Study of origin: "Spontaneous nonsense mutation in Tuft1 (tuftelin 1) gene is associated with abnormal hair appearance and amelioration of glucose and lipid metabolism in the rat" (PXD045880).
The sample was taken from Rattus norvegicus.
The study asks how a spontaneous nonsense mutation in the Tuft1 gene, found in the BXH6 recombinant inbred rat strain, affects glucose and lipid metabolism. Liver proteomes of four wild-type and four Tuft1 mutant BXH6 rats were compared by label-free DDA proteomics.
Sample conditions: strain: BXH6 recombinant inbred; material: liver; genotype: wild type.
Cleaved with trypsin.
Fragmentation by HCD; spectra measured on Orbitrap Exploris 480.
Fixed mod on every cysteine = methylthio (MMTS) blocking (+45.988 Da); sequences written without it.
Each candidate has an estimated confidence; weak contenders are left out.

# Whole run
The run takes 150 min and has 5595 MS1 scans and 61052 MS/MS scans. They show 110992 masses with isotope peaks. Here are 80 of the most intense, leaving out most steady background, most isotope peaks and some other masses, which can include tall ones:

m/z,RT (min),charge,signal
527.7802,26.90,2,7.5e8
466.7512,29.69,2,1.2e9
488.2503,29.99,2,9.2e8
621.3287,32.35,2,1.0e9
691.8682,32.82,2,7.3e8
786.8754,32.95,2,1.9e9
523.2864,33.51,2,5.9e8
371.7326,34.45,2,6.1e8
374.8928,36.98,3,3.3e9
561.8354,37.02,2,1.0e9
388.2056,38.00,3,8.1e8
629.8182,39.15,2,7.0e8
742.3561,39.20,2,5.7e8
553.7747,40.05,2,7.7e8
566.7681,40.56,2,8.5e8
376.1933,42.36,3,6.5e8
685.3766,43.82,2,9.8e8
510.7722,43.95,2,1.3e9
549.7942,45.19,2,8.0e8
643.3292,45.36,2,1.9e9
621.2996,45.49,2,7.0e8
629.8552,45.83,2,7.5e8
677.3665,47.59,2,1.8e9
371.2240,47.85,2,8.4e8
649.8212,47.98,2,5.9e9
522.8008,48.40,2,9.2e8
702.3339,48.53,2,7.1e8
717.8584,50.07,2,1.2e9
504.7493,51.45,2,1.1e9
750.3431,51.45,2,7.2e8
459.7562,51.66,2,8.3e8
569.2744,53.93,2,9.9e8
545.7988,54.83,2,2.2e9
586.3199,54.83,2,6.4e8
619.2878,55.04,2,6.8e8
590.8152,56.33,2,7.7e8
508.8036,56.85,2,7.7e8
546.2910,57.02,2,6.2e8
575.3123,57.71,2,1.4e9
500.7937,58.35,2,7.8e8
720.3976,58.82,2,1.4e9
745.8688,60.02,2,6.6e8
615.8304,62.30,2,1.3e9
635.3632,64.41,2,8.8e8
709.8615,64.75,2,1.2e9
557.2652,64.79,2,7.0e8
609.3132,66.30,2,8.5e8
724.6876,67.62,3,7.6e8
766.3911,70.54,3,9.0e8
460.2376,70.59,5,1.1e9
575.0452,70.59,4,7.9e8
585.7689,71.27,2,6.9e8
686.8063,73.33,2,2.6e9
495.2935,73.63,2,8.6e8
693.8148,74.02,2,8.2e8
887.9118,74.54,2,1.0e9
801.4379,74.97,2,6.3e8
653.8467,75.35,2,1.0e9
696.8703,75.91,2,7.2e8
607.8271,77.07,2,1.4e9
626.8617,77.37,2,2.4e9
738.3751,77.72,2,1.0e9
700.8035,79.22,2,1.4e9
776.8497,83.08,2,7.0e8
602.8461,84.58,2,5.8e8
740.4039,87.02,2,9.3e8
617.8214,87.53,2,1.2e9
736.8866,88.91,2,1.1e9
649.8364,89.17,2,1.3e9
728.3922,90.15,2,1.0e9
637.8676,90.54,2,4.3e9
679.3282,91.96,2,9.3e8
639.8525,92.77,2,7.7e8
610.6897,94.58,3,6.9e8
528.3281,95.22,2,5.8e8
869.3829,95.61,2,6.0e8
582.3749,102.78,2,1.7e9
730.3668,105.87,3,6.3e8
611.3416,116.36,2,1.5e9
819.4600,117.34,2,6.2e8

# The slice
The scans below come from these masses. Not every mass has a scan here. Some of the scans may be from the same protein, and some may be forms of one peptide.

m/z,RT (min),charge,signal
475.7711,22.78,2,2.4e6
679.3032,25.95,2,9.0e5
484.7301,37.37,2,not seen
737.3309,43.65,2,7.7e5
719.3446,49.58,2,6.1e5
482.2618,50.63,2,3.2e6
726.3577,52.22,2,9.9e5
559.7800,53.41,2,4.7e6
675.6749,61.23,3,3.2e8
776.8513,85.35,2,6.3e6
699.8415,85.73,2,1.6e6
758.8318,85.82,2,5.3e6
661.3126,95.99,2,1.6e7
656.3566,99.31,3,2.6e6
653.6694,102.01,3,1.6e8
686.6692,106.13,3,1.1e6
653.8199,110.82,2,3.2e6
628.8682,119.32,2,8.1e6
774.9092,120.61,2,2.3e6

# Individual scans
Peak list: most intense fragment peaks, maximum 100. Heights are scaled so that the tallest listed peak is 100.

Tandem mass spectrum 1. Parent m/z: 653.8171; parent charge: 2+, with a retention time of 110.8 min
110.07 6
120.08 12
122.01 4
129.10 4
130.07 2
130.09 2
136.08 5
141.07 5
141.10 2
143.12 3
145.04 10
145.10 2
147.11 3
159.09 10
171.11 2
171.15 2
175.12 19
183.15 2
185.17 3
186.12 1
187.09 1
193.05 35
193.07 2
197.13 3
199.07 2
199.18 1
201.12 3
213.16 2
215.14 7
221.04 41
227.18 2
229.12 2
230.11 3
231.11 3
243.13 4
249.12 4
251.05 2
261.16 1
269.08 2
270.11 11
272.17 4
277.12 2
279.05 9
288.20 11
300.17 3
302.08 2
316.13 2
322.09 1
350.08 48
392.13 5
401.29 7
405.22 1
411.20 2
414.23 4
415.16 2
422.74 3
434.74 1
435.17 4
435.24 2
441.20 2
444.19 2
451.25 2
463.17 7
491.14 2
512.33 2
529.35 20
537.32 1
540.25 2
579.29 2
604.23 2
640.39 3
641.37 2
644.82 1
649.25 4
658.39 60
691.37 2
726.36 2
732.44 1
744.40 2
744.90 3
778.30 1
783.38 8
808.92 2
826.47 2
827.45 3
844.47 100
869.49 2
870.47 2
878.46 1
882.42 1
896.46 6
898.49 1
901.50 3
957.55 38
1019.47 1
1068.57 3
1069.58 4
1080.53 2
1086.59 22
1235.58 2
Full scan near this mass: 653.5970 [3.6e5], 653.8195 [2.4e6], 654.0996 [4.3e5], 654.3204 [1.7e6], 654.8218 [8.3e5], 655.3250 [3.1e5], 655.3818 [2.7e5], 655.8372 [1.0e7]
Putative IDs:
- ACELWEQILR | 99%
Protein: Tetratricopeptide repeat protein 38 (Ttc38, D4ACL2)
Ion assignments: y1 = 175.12, y2 = 288.20, y3 = 401.29, y4 = 529.35, y5 = 658.39, y6 = 844.47, y6^2 = 422.74, y7 = 957.55, y8 = 1086.59, y9 = 1235.58, b2 = 221.04, b3 = 350.08, b4 = 463.17, b5 = 649.25, b6 = 778.30, y5-H2O = 640.39, y5-NH3 = 641.37, y6-H2O = 826.47, y6-NH3 = 827.45, y6-NH3^2 = 414.23, y8-H2O = 1068.57, y8-NH3 = 1069.58, a2 = 193.05, a3 = 322.09, a4 = 435.17, precursor-H2O^2 = 644.82, internal IL-CO = 199.18, internal EL-CO = 215.14, internal IL = 227.18, internal EL = 243.13, internal CE-CO = 251.05, internal LW-CO = 272.17, internal CE = 279.05, internal LW = 300.17, internal WE = 316.13, internal CEL = 392.13, internal WEQ = 444.19, immonium W = 159.09

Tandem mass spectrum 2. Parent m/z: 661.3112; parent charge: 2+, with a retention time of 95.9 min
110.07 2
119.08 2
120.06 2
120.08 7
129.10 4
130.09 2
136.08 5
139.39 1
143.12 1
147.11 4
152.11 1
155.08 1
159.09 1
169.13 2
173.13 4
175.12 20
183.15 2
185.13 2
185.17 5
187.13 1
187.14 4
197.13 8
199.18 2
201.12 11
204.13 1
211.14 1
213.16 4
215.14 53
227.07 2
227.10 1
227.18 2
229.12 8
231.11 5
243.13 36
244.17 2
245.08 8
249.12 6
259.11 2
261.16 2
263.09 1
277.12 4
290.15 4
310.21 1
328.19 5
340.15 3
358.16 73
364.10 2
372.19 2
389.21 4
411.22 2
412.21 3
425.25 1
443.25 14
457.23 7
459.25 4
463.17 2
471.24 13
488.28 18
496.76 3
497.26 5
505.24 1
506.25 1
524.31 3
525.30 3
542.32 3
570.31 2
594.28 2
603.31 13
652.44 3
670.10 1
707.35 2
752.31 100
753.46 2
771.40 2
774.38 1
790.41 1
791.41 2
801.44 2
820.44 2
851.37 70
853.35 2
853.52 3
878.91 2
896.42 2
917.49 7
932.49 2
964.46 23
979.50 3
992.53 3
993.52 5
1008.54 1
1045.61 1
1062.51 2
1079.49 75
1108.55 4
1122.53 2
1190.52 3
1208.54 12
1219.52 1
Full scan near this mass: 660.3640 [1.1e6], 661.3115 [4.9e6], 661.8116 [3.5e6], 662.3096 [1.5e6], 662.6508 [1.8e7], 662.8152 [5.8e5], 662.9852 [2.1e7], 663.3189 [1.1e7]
Putative IDs:
- LEDLVCDVVDR | 99%
Protein: Asparagine--tRNA ligase, cytoplasmic (Nars1, F1LPV0)
Ion assignments: y1 = 175.12, y2 = 290.15, y3 = 389.21, y4 = 488.28, y5 = 603.31, y6 = 752.31, y7 = 851.37, y8 = 964.46, y9 = 1079.49, y10 = 1208.54, b2 = 243.13, b3 = 358.16, b4 = 471.24, b5 = 570.31, y3-NH3 = 372.19, y10-H2O = 1190.52, b3-H2O = 340.15, a2 = 215.14, a4 = 443.25, a5 = 542.32, internal LV-CO = 185.17, internal DL-CO = 201.12, internal LV = 213.16, internal ED-H2O = 227.07, internal DL = 229.12, internal ED = 245.08, internal DLV = 328.19, internal VCD = 364.10, internal EDLV = 457.23, internal VCDV = 463.17

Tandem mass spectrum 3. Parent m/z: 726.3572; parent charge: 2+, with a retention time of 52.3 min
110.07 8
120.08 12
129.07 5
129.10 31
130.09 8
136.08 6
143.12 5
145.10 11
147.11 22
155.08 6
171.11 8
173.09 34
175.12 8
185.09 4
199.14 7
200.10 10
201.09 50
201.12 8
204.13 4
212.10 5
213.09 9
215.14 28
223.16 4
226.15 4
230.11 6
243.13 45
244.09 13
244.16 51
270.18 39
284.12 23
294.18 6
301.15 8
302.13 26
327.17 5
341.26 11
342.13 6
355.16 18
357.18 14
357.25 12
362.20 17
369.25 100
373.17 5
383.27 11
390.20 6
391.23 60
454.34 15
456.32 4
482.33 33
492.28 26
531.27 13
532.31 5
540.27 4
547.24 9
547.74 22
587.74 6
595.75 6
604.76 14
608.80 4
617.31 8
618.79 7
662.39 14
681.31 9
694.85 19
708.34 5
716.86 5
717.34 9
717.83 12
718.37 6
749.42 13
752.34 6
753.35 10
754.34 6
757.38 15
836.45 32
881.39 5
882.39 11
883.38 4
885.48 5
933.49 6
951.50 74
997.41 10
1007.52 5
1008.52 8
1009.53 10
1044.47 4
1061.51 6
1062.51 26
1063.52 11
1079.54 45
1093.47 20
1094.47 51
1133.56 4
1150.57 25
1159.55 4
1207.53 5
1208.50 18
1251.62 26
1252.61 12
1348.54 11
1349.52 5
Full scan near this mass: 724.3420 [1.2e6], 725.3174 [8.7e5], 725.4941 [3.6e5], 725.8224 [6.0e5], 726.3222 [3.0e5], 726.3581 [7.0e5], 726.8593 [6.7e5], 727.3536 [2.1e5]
Putative IDs:
- AETAQDSSGLTPFK | 99%
Protein: WASH complex subunit 2 (Washc2, Q80X08)
Ion assignments: y1 = 147.11, y2 = 294.18, y3 = 391.23, y4 = 492.28, y6 = 662.39, y7 = 749.42, y8 = 836.45, y10 = 1079.54, y10^2 = 540.27, y11 = 1150.57, y12 = 1251.62, b2 = 201.09, b3 = 302.13, b4 = 373.17, y1-H2O = 129.10, y1-NH3 = 130.09, y10-NH3 = 1062.51, y10-H2O^2 = 531.27, y12-H2O^2 = 617.31, b3-H2O = 284.12, b4-H2O = 355.16, a2 = 173.09, precursor-NH3^2 = 717.83, internal TAQ = 301.15, immonium F = 120.08

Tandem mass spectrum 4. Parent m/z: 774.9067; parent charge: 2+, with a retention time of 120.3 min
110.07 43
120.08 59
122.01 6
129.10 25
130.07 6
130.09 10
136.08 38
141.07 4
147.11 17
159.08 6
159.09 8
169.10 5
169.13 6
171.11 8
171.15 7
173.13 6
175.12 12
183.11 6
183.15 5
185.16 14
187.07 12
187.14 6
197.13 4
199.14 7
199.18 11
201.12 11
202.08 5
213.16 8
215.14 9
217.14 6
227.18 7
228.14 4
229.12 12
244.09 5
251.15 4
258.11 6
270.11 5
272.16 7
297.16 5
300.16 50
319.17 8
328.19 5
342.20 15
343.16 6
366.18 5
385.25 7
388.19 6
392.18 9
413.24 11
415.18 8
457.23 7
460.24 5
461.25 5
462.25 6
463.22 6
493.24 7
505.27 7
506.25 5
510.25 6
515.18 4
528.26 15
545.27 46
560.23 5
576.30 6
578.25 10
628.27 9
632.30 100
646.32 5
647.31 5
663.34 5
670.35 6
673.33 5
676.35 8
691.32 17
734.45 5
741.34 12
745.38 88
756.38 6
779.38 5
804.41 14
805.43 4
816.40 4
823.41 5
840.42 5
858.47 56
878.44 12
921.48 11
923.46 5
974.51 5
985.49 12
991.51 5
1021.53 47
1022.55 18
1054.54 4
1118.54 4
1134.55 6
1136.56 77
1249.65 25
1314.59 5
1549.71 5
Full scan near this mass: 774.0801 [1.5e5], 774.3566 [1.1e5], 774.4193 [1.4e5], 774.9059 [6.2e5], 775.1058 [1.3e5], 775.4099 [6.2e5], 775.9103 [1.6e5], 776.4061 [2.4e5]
Putative IDs:
- ADILDYLLSPEGSR | 90%
Protein: Stabilin-2 (Stab2, E0X583)
Ion assignments: y1 = 175.12, y3 = 319.17, y5 = 545.27, y6 = 632.30, y7 = 745.38, y8 = 858.47, y9 = 1021.53, y10 = 1136.56, y11 = 1249.65, b2 = 187.07, b3 = 300.16, b4 = 413.24, b5 = 528.26, b6 = 691.32, b7 = 804.41, y10-H2O = 1118.54, b5-H2O = 510.25, a2 = 159.08, a3 = 272.16, a4 = 385.25, a6 = 663.34, internal LS-CO = 173.13, internal LS-H2O = 183.11, internal IL-CO = 199.18, internal LS = 201.12, internal IL = 227.18, internal DI = 229.12, internal DIL = 342.20, internal LDY = 392.18, internal DILD = 457.23, internal ILDY = 505.27, immonium Y = 136.08

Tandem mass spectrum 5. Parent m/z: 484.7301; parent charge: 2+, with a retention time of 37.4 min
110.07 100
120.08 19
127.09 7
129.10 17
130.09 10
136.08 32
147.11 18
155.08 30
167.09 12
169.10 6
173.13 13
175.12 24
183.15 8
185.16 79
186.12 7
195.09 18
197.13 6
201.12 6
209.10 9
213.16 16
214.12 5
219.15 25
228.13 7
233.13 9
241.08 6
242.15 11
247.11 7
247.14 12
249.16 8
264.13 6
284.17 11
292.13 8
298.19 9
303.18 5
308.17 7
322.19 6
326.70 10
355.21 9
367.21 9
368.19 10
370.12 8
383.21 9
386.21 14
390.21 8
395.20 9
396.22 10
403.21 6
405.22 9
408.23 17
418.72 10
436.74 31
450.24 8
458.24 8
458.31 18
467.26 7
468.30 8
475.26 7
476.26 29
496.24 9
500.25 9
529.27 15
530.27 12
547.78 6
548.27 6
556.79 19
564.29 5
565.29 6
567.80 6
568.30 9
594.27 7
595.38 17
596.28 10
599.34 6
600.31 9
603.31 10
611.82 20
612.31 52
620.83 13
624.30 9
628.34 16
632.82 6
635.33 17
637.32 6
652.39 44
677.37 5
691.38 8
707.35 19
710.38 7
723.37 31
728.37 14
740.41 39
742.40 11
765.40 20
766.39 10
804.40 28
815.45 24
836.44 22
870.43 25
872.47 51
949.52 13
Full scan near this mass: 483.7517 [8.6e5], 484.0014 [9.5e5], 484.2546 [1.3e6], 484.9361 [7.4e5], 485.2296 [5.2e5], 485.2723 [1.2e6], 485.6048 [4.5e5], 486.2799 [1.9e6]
Putative IDs:
- (-17.03)-QEEMLAHK | 90%
Protein: RCG28487 (Gbp7, A6HW64)
Ion assignments: y1 = 147.11, y2 = 284.17, y3 = 355.21, y4 = 468.30, y5 = 599.34, y6 = 728.37, b2 = 241.08, b3 = 370.12, y1-H2O = 129.10, y1-NH3 = 130.09, immonium H = 110.07
Probably mixed in: VIQYLAHVASSHK (3+, m/z 484.94): b2 = 213.16, y4 = 458.24, y5 = 529.27, y6 = 628.34, y7 = 765.40, y8 = 836.44, y9 = 949.52

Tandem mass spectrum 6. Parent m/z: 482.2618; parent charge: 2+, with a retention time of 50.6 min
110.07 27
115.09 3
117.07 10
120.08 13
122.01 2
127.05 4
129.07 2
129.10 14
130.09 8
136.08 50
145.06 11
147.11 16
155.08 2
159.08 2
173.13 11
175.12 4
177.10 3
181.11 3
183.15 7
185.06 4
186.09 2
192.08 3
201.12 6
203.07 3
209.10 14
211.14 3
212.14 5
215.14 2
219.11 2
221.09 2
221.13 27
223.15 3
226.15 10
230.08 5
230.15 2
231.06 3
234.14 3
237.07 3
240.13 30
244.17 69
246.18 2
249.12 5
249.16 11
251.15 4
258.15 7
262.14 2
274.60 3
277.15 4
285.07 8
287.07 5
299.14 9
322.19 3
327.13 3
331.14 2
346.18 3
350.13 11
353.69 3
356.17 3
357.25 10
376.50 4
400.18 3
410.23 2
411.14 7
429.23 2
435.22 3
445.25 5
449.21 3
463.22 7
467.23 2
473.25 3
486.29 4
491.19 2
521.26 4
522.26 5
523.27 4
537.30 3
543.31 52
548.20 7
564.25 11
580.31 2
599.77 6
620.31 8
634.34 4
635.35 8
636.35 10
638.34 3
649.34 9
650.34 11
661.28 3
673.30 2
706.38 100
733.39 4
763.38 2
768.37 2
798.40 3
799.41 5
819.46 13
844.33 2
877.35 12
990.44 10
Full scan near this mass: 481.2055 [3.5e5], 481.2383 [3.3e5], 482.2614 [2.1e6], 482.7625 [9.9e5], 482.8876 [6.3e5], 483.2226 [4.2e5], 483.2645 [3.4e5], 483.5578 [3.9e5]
Putative IDs:
- GSIYGELPK | 99%
Protein: Stabilin-2 (Stab2, E0X583)
Ion assignments: y1 = 147.11, y2 = 244.17, y3 = 357.25, y4 = 486.29, y5 = 543.31, y6 = 706.38, y6^2 = 353.69, y7 = 819.46, y7^2 = 410.23, b2 = 145.06, b3 = 258.15, y1-H2O = 129.10, y1-NH3 = 130.09, y2-H2O = 226.15, b2-H2O = 127.05, b3-H2O = 240.13, a2 = 117.07, a3 = 230.15, precursor-H2O^2 = 473.25, internal SI-CO = 173.13, internal LP-CO = 183.15, internal SI = 201.12, internal LP = 211.14, internal YG = 221.09, internal IY-CO = 249.16, internal IY = 277.15, internal YGE = 350.13, internal IYGE = 463.22, immonium Y = 136.08

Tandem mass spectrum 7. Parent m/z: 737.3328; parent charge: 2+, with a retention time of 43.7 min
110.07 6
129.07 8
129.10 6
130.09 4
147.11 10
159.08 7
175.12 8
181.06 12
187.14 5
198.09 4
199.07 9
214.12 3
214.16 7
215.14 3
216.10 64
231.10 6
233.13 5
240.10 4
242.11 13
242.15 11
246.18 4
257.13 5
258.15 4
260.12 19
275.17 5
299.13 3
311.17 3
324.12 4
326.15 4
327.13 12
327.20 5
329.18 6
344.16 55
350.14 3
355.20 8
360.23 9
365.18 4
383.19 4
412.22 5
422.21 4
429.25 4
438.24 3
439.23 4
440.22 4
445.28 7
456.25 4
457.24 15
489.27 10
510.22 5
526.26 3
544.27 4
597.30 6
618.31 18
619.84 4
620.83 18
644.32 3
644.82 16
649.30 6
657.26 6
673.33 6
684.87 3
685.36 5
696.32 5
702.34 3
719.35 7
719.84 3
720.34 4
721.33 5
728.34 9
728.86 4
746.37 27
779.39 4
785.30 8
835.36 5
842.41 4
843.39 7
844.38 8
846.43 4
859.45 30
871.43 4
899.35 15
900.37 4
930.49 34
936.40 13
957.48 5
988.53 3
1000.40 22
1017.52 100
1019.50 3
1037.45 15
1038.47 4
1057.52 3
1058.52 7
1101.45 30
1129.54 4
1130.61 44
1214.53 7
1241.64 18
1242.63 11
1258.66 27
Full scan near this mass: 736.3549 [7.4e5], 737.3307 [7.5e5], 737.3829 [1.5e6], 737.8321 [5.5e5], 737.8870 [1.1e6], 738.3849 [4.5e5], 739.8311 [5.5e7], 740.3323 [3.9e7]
Putative IDs:
- TGTLTTNQM(+15.99)SVCR | 99%
Protein: Sarcoplasmic/endoplasmic reticulum calcium ATPase 2 (Atp2a2, P11507) (or a close relative)
Ion assignments: y1 = 175.12, y2 = 324.12, y4 = 510.22, y5 = 657.26, y6 = 785.30, y7 = 899.35, y8 = 1000.40, y9 = 1101.45, y10 = 1214.53, b2 = 159.08, b3 = 260.12, y8-CH4SO = 936.40, y9-CH4SO = 1037.45, y11-H2O^2 = 649.30, b3-H2O = 242.11, b4-H2O = 355.20, b5-H2O = 456.25

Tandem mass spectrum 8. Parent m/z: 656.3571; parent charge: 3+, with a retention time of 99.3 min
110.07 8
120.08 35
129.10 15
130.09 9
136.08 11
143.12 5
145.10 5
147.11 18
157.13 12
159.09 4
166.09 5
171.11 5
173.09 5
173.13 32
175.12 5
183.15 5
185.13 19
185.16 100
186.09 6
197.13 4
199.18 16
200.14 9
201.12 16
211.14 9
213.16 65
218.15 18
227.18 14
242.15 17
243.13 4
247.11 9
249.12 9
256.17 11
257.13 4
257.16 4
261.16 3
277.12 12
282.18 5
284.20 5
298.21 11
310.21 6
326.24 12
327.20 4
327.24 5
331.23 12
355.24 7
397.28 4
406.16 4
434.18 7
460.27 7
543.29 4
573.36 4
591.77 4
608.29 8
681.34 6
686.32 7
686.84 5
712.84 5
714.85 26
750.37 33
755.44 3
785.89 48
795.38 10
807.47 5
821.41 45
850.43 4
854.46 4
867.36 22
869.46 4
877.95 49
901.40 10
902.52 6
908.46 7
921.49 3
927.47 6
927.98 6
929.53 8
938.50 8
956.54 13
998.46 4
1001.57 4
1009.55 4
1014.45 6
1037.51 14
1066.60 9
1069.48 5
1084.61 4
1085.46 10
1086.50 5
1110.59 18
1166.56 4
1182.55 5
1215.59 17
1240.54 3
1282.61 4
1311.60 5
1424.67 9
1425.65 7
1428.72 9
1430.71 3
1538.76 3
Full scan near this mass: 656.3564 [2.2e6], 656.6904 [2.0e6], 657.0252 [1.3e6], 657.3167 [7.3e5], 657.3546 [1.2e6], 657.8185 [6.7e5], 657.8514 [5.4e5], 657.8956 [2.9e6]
Putative IDs:
- IVLAAAGGVCHNELLELAK | 99%
Protein: Mitochondrial-processing peptidase subunit beta (Pmpcb, Q03346)
Ion assignments: y1 = 147.11, y2 = 218.15, y3 = 331.23, y4 = 460.27, y5 = 573.36, y8 = 929.53, y9 = 1066.60, y10 = 1215.59, y10^2 = 608.29, y13^2 = 714.85, y14^2 = 750.37, y15^2 = 785.89, y16^2 = 821.41, y17^2 = 877.95, b2 = 213.16, b3 = 326.24, b4 = 397.28, y1-H2O = 129.10, y1-NH3 = 130.09, y2-H2O = 200.14, y2-NH3 = 201.12, a2 = 185.16, internal AGG = 186.09, internal LL-CO = 199.18, internal LL = 227.18, internal EL = 243.13, internal LAA = 256.17, internal AAGG = 257.13, internal VLA = 284.20, internal LAAA = 327.20, immonium H = 110.07
Probably mixed in: FEELNMDLFR (2+, m/z 657.32): y1 = 175.12, b2 = 277.12, b3 = 406.16, y5 = 681.34, y6 = 795.38, y7 = 908.46, y8 = 1037.51

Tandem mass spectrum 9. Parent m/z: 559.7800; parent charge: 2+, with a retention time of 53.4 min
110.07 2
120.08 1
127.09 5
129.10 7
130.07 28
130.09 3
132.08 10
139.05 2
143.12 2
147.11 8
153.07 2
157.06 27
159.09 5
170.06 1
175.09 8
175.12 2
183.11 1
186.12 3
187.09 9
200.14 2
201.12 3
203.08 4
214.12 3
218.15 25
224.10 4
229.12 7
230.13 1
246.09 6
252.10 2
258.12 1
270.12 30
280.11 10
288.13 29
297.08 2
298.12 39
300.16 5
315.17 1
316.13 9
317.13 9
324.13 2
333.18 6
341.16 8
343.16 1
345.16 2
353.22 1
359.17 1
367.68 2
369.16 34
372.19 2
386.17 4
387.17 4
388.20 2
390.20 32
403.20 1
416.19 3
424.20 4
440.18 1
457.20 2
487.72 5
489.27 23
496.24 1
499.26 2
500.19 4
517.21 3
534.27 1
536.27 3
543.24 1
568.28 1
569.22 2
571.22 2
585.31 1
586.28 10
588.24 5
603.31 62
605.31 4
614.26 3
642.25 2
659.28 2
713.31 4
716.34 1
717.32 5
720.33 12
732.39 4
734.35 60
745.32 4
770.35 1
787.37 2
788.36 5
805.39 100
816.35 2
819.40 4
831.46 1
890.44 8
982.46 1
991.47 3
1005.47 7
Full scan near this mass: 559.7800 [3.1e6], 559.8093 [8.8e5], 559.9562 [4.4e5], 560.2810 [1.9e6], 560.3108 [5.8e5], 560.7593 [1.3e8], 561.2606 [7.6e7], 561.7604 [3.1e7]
Putative IDs:
- IDAVDAEMVR | 90%
Protein: Mitochondrial-processing peptidase subunit beta (Pmpcb, Q03346)
Ion assignments: y1 = 175.12, y4 = 534.27, y5 = 605.31, y6 = 720.33, y7 = 819.40, y8 = 890.44, y9 = 1005.47, b2 = 229.12, b3 = 300.16, y3-NH3 = 388.20, b5-H2O = 496.24, a2 = 201.12

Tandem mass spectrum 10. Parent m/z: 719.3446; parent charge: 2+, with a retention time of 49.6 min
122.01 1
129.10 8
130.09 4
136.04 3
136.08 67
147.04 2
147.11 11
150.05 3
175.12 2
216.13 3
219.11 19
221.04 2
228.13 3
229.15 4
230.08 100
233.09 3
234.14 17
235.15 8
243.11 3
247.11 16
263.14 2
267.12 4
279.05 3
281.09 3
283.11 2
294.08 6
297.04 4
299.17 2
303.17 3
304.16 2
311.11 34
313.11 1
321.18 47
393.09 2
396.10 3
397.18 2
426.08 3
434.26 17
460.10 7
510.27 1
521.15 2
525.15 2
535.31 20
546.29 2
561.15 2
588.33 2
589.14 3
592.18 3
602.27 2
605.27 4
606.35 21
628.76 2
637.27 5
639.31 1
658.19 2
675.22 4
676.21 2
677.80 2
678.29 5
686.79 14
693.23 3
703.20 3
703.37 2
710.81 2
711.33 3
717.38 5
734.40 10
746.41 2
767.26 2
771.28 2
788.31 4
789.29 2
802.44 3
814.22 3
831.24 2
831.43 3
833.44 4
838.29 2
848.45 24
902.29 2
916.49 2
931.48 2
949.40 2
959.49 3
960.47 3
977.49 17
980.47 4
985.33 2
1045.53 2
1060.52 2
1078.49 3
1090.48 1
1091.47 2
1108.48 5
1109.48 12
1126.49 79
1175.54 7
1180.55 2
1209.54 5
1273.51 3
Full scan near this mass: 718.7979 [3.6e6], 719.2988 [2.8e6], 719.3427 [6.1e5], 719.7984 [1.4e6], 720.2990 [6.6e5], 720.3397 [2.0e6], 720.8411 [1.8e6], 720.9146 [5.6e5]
Putative IDs:
- VYDEEVEDQALK | 90%
Protein: WASH complex subunit 2 (Washc2, Q80X08)
Ion assignments: y1 = 147.11, y6 = 703.37, y7 = 802.44, y8 = 931.48, y9 = 1060.52, y10 = 1175.54, b2 = 263.14, y1-H2O = 129.10, y1-NH3 = 130.09, a2 = 235.15, immonium Y = 136.08
Probably mixed in: YM(+15.99)CENQATISSK (2+, m/z 718.80): y2 = 234.14, b2 = 311.11, y3 = 321.18, y4 = 434.26, b3 = 460.10, y5 = 535.31, y6 = 606.35, y7 = 734.40, b6 = 831.24, y8 = 848.45, b7 = 902.29, y9 = 977.49, y10 = 1126.49

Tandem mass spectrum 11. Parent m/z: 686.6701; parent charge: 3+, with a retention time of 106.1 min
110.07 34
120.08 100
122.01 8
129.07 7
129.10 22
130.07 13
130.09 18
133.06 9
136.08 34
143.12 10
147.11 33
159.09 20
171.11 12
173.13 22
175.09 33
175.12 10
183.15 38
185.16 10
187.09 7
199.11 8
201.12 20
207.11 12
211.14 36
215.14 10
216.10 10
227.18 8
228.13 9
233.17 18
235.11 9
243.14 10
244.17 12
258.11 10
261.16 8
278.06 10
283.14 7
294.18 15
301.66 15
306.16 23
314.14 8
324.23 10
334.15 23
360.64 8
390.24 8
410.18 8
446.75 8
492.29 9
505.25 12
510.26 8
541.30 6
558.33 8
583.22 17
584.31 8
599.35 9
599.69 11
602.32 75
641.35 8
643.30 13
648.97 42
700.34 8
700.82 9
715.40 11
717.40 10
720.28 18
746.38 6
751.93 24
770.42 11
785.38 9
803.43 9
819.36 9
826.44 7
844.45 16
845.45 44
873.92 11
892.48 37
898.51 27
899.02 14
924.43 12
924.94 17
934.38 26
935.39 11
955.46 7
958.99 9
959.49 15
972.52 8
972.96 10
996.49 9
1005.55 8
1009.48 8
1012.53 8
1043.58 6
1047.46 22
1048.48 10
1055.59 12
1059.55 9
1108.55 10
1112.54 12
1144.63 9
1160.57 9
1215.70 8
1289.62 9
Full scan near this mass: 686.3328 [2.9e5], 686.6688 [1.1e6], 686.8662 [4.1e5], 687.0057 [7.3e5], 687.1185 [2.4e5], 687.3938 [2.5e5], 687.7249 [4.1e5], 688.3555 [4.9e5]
Putative IDs:
- LPTDTLQELLDVHSACEK | 99%
Protein: RCG28487 (Gbp7, A6HW64)
Ion assignments: y1 = 147.11, y5 = 583.22, y6 = 720.28, y6^2 = 360.64, y7^2 = 410.18, y8 = 934.38, y9 = 1047.46, y16^2 = 924.43, y17^2 = 972.96, y17^3 = 648.97, b2 = 211.14, b6 = 641.35, y1-H2O = 129.10, y1-NH3 = 130.09, y2-NH3^2 = 130.07, y12-NH3^2 = 700.82, b3-H2O = 294.18, b5-H2O = 510.26, a2 = 183.15, immonium H = 110.07, y16^2 M+1 = 924.94

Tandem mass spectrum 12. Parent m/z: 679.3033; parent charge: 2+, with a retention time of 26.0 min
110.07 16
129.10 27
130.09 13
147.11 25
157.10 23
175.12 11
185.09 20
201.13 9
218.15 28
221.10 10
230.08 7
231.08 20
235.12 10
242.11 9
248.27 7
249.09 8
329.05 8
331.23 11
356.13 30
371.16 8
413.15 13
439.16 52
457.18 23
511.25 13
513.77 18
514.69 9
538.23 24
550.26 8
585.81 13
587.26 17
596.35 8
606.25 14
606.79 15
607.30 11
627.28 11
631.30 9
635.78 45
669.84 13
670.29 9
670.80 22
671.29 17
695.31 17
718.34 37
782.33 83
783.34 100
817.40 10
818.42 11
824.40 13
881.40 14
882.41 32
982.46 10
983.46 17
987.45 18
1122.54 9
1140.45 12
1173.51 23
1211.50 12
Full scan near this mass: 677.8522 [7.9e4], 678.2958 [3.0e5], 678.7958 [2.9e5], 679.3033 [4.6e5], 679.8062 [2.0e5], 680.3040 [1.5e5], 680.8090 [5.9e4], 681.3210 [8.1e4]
Putative IDs:
- SPGENCQHQLAK | 99%
Protein: Tetratricopeptide repeat protein 38 (Ttc38, D4ACL2)
Ion assignments: y1 = 147.11, y2 = 218.15, y3 = 331.23, y5 = 596.35, y8 = 987.45, y10 = 1173.51, y10^2 = 587.26, y11^2 = 635.78, b2 = 185.09, b3 = 242.11, b4 = 371.16, b10 = 1140.45, b11 = 1211.50, b11^2 = 606.25, y1-H2O = 129.10, y1-NH3 = 130.09, y2-NH3 = 201.13, y11-NH3^2 = 627.28, a2 = 157.10, precursor-H2O^2 = 670.29, immonium H = 110.07

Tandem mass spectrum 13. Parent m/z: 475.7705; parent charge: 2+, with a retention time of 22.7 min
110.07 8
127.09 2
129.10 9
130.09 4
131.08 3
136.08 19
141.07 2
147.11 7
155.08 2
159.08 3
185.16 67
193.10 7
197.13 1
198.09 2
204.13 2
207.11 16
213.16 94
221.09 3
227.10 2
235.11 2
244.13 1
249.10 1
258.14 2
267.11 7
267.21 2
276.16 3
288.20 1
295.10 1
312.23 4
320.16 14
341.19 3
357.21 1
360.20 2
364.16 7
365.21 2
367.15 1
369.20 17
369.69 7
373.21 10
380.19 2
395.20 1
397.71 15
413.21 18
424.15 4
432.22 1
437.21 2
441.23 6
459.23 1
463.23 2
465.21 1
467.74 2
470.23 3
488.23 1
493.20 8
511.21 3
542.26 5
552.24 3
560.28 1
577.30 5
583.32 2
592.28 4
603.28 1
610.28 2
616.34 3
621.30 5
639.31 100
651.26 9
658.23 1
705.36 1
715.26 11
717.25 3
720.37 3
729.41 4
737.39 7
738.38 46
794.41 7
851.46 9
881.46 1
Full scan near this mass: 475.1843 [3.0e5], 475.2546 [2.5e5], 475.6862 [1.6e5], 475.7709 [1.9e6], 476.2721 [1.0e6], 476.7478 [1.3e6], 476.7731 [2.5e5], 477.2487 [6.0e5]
Putative IDs:
- VLVPEHEK | 99%
Protein: Prolyl endopeptidase (Prep, O70196)
Ion assignments: y1 = 147.11, y2 = 276.16, y3 = 413.21, y4 = 542.26, y5 = 639.31, y5^2 = 320.16, y6 = 738.38, y6^2 = 369.69, y7 = 851.46, b2 = 213.16, b3 = 312.23, y1-H2O = 129.10, y1-NH3 = 130.09, y2-H2O = 258.14, y3-H2O = 395.20, y5-H2O = 621.30, y6-H2O = 720.37, a2 = 185.16, internal VP = 197.13, internal PE = 227.10, internal EH-H2O = 249.10, internal EH = 267.11, internal PEH = 364.16, internal VPEH = 463.23, internal PEHE = 493.20, immonium H = 110.07

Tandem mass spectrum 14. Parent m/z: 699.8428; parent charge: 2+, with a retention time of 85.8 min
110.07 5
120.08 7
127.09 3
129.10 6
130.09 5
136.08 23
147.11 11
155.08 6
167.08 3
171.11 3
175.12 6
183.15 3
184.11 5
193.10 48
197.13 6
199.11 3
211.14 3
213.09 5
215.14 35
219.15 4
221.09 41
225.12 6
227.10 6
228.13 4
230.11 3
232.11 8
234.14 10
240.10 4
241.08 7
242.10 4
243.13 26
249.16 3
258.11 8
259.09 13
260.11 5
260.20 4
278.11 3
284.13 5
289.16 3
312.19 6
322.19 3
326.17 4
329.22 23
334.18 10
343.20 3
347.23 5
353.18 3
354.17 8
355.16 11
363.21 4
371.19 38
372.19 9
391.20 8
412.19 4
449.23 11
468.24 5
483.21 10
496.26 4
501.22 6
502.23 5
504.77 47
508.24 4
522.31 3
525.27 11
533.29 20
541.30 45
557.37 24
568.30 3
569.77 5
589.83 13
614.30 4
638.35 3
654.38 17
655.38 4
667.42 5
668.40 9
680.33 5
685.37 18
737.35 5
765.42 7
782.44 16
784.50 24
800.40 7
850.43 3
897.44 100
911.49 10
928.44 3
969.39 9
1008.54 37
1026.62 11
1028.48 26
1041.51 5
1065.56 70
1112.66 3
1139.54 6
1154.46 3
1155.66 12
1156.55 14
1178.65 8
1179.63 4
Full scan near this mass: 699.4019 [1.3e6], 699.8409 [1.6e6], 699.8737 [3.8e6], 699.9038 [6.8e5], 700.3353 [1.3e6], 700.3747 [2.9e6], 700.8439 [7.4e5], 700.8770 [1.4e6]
Putative IDs:
- LEQMPDYSIFR | 99%
Protein: Stabilin-2 (Stab2, E0X583)
Ion assignments: y1 = 175.12, y2 = 322.19, y4 = 522.31, y5 = 685.37, y6 = 800.40, y7 = 897.44, y7^2 = 449.23, y8 = 1028.48, y9 = 1156.55, b2 = 243.13, b3 = 371.19, b4 = 502.23, y5-H2O^2 = 334.18, y9-H2O^2 = 569.77, b2-H2O = 225.12, b3-H2O = 353.18, b3-NH3 = 354.17, a2 = 215.14, a3 = 343.20, immonium F = 120.08, immonium Y = 136.08

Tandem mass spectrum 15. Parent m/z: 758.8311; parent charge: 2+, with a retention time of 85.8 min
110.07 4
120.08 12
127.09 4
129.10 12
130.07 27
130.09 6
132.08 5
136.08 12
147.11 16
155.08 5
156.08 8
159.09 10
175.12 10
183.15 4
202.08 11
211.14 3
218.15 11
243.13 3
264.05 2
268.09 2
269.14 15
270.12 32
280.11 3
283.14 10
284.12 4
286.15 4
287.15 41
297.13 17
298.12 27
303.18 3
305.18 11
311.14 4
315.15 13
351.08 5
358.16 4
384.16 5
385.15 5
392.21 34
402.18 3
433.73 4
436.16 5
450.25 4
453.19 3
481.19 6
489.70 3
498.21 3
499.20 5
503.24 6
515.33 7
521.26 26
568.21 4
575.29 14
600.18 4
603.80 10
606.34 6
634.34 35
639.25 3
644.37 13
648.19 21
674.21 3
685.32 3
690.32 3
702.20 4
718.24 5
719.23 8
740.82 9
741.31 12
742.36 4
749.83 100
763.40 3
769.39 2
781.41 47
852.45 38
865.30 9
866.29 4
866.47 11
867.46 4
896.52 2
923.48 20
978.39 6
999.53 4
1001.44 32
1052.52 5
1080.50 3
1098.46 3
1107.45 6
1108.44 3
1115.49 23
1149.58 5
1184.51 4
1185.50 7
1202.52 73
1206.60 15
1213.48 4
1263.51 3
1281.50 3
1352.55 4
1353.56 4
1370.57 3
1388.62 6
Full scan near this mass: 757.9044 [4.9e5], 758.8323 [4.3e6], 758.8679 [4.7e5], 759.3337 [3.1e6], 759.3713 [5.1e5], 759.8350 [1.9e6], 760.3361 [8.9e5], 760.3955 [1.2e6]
Putative IDs:
- QWSNCAFLESSAK | 99%
Protein: Ras-related protein Rap-1b (Rap1b, Q62636)
Ion assignments: y1 = 147.11, y2 = 218.15, y3 = 305.18, y4 = 392.21, y5 = 521.26, y6 = 634.34, y7 = 781.41, y8 = 852.45, y9 = 1001.44, y10 = 1115.49, y11 = 1202.52, b2 = 315.15, b3 = 402.18, y1-H2O = 129.10, y1-NH3 = 130.09, y5-H2O = 503.24, y7-H2O = 763.40, y10-NH3 = 1098.46, y11-H2O = 1184.51, y11-NH3 = 1185.50, b2-H2O = 297.13, b2-NH3 = 298.12, b3-H2O = 384.16, b3-NH3 = 385.15, b4-H2O = 498.21, b4-NH3 = 499.20, b5-NH3 = 648.19, b6-H2O = 718.24, b6-NH3 = 719.23, b7-H2O = 865.30, b7-NH3 = 866.29, b8-H2O = 978.39, b11-H2O = 1281.50, b12-H2O = 1352.55, a2 = 287.15, precursor-H2O^2 = 749.83, internal SN = 202.08, internal LE = 243.13, internal NC = 264.05, internal SNC = 351.08, immonium F = 120.08, immonium W = 159.09
Probably mixed in: FYGPEGPYGVFAGR (2+, m/z 758.86): y1 = 175.12, y3 = 303.18, b2 = 311.14, y4 = 450.25, y6 = 606.34, y7 = 769.39, y9 = 923.48, y10 = 1052.52, y12 = 1206.60

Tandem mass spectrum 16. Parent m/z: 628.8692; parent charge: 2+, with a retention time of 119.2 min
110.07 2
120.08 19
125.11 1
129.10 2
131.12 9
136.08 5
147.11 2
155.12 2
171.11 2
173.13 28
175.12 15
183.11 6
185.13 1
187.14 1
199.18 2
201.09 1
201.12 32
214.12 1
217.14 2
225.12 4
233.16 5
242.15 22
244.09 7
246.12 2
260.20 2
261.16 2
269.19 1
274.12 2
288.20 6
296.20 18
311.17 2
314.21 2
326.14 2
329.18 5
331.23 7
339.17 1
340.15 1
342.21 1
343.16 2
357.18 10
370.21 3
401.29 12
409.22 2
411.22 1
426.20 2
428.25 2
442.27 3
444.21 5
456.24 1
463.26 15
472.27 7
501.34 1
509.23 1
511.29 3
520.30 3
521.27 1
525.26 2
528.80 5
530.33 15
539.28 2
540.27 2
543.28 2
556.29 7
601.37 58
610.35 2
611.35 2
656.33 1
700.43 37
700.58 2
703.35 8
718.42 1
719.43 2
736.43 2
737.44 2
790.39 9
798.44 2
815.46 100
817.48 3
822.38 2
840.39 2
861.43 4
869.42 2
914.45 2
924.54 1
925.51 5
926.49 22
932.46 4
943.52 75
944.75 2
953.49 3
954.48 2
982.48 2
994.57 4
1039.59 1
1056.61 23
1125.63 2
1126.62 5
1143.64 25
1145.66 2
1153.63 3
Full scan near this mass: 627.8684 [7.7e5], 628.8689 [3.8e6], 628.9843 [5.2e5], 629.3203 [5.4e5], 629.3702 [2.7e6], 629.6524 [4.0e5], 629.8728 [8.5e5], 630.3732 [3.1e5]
Putative IDs:
- LSLQDVAELLR | 99%
Protein: Sirtuin 3 (Sirt3, A0A8I5XWT5)
Ion assignments: y1 = 175.12, y2 = 288.20, y3 = 401.29, y4 = 530.33, y5 = 601.37, y6 = 700.43, y7 = 815.46, y8 = 943.52, y8^2 = 472.27, y9 = 1056.61, y9^2 = 528.80, y10 = 1143.64, b2 = 201.12, b3 = 314.21, b4 = 442.27, y6-NH3^2 = 342.21, y7-NH3 = 798.44, y8-H2O = 925.51, y8-NH3 = 926.49, y8-H2O^2 = 463.26, y9-NH3^2 = 520.30, y10-H2O = 1125.63, y10-NH3 = 1126.62, b2-H2O = 183.11, b3-H2O = 296.20, b5-H2O = 539.28, a2 = 173.13, internal VA = 171.11, internal AE = 201.09, internal LQ = 242.15, internal QD = 244.09, internal SLQ-H2O = 311.17, internal SLQ = 329.18, internal QDV = 343.16, internal LQD = 357.18, internal SLQD = 444.21, internal LQDV = 456.24

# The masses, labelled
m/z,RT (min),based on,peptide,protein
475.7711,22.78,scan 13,VLVPEHEK,Prep
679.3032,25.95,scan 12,SPGENCQHQLAK,Ttc38
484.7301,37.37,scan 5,(-17.03)-QEEMLAHK,Gbp7
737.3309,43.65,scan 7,TGTLTTNQM(+15.99)SVCR,Atp2a2 (or a close relative)
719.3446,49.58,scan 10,VYDEEVEDQALK,Washc2
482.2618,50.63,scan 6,GSIYGELPK,Stab2
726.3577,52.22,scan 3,AETAQDSSGLTPFK,Washc2
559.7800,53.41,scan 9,IDAVDAEMVR,Pmpcb
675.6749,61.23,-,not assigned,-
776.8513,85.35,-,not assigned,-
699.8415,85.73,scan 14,LEQMPDYSIFR,Stab2
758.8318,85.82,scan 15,QWSNCAFLESSAK,Rap1b
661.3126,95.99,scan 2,LEDLVCDVVDR,Nars1
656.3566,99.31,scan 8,IVLAAAGGVCHNELLELAK,Pmpcb
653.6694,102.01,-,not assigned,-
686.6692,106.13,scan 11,LPTDTLQELLDVHSACEK,Gbp7
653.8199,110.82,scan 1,ACELWEQILR,Ttc38
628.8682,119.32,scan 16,LSLQDVAELLR,Sirt3
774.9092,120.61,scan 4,ADILDYLLSPEGSR,Stab2

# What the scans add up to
- Scans 1 and 12: 2 peptides of Tetratricopeptide repeat protein 38 (Ttc38, D4ACL2). These scans cover residues 170-179 and 405-416 of its 512 residues.
- Scans 3 and 10: 2 peptides of WASH complex subunit 2 (Washc2, Q80X08). These scans cover residues 98-109 and 921-934 of its 1328 residues.
- Scans 4, 6 and 14: 3 peptides of Stabilin-2 (Stab2, E0X583). These scans cover residues 572-585, 1131-1141 and 1583-1591 of its 2539 residues.
- Scans 5 and 11: 2 peptides of RCG28487 (Gbp7, A6HW64). These scans cover residues 344-361 and 545-552 of its 627 residues.
- Scans 8 and 9: 2 peptides of Mitochondrial-processing peptidase subunit beta (Pmpcb, Q03346). These scans cover residues 239-257 and 442-451 of its 489 residues.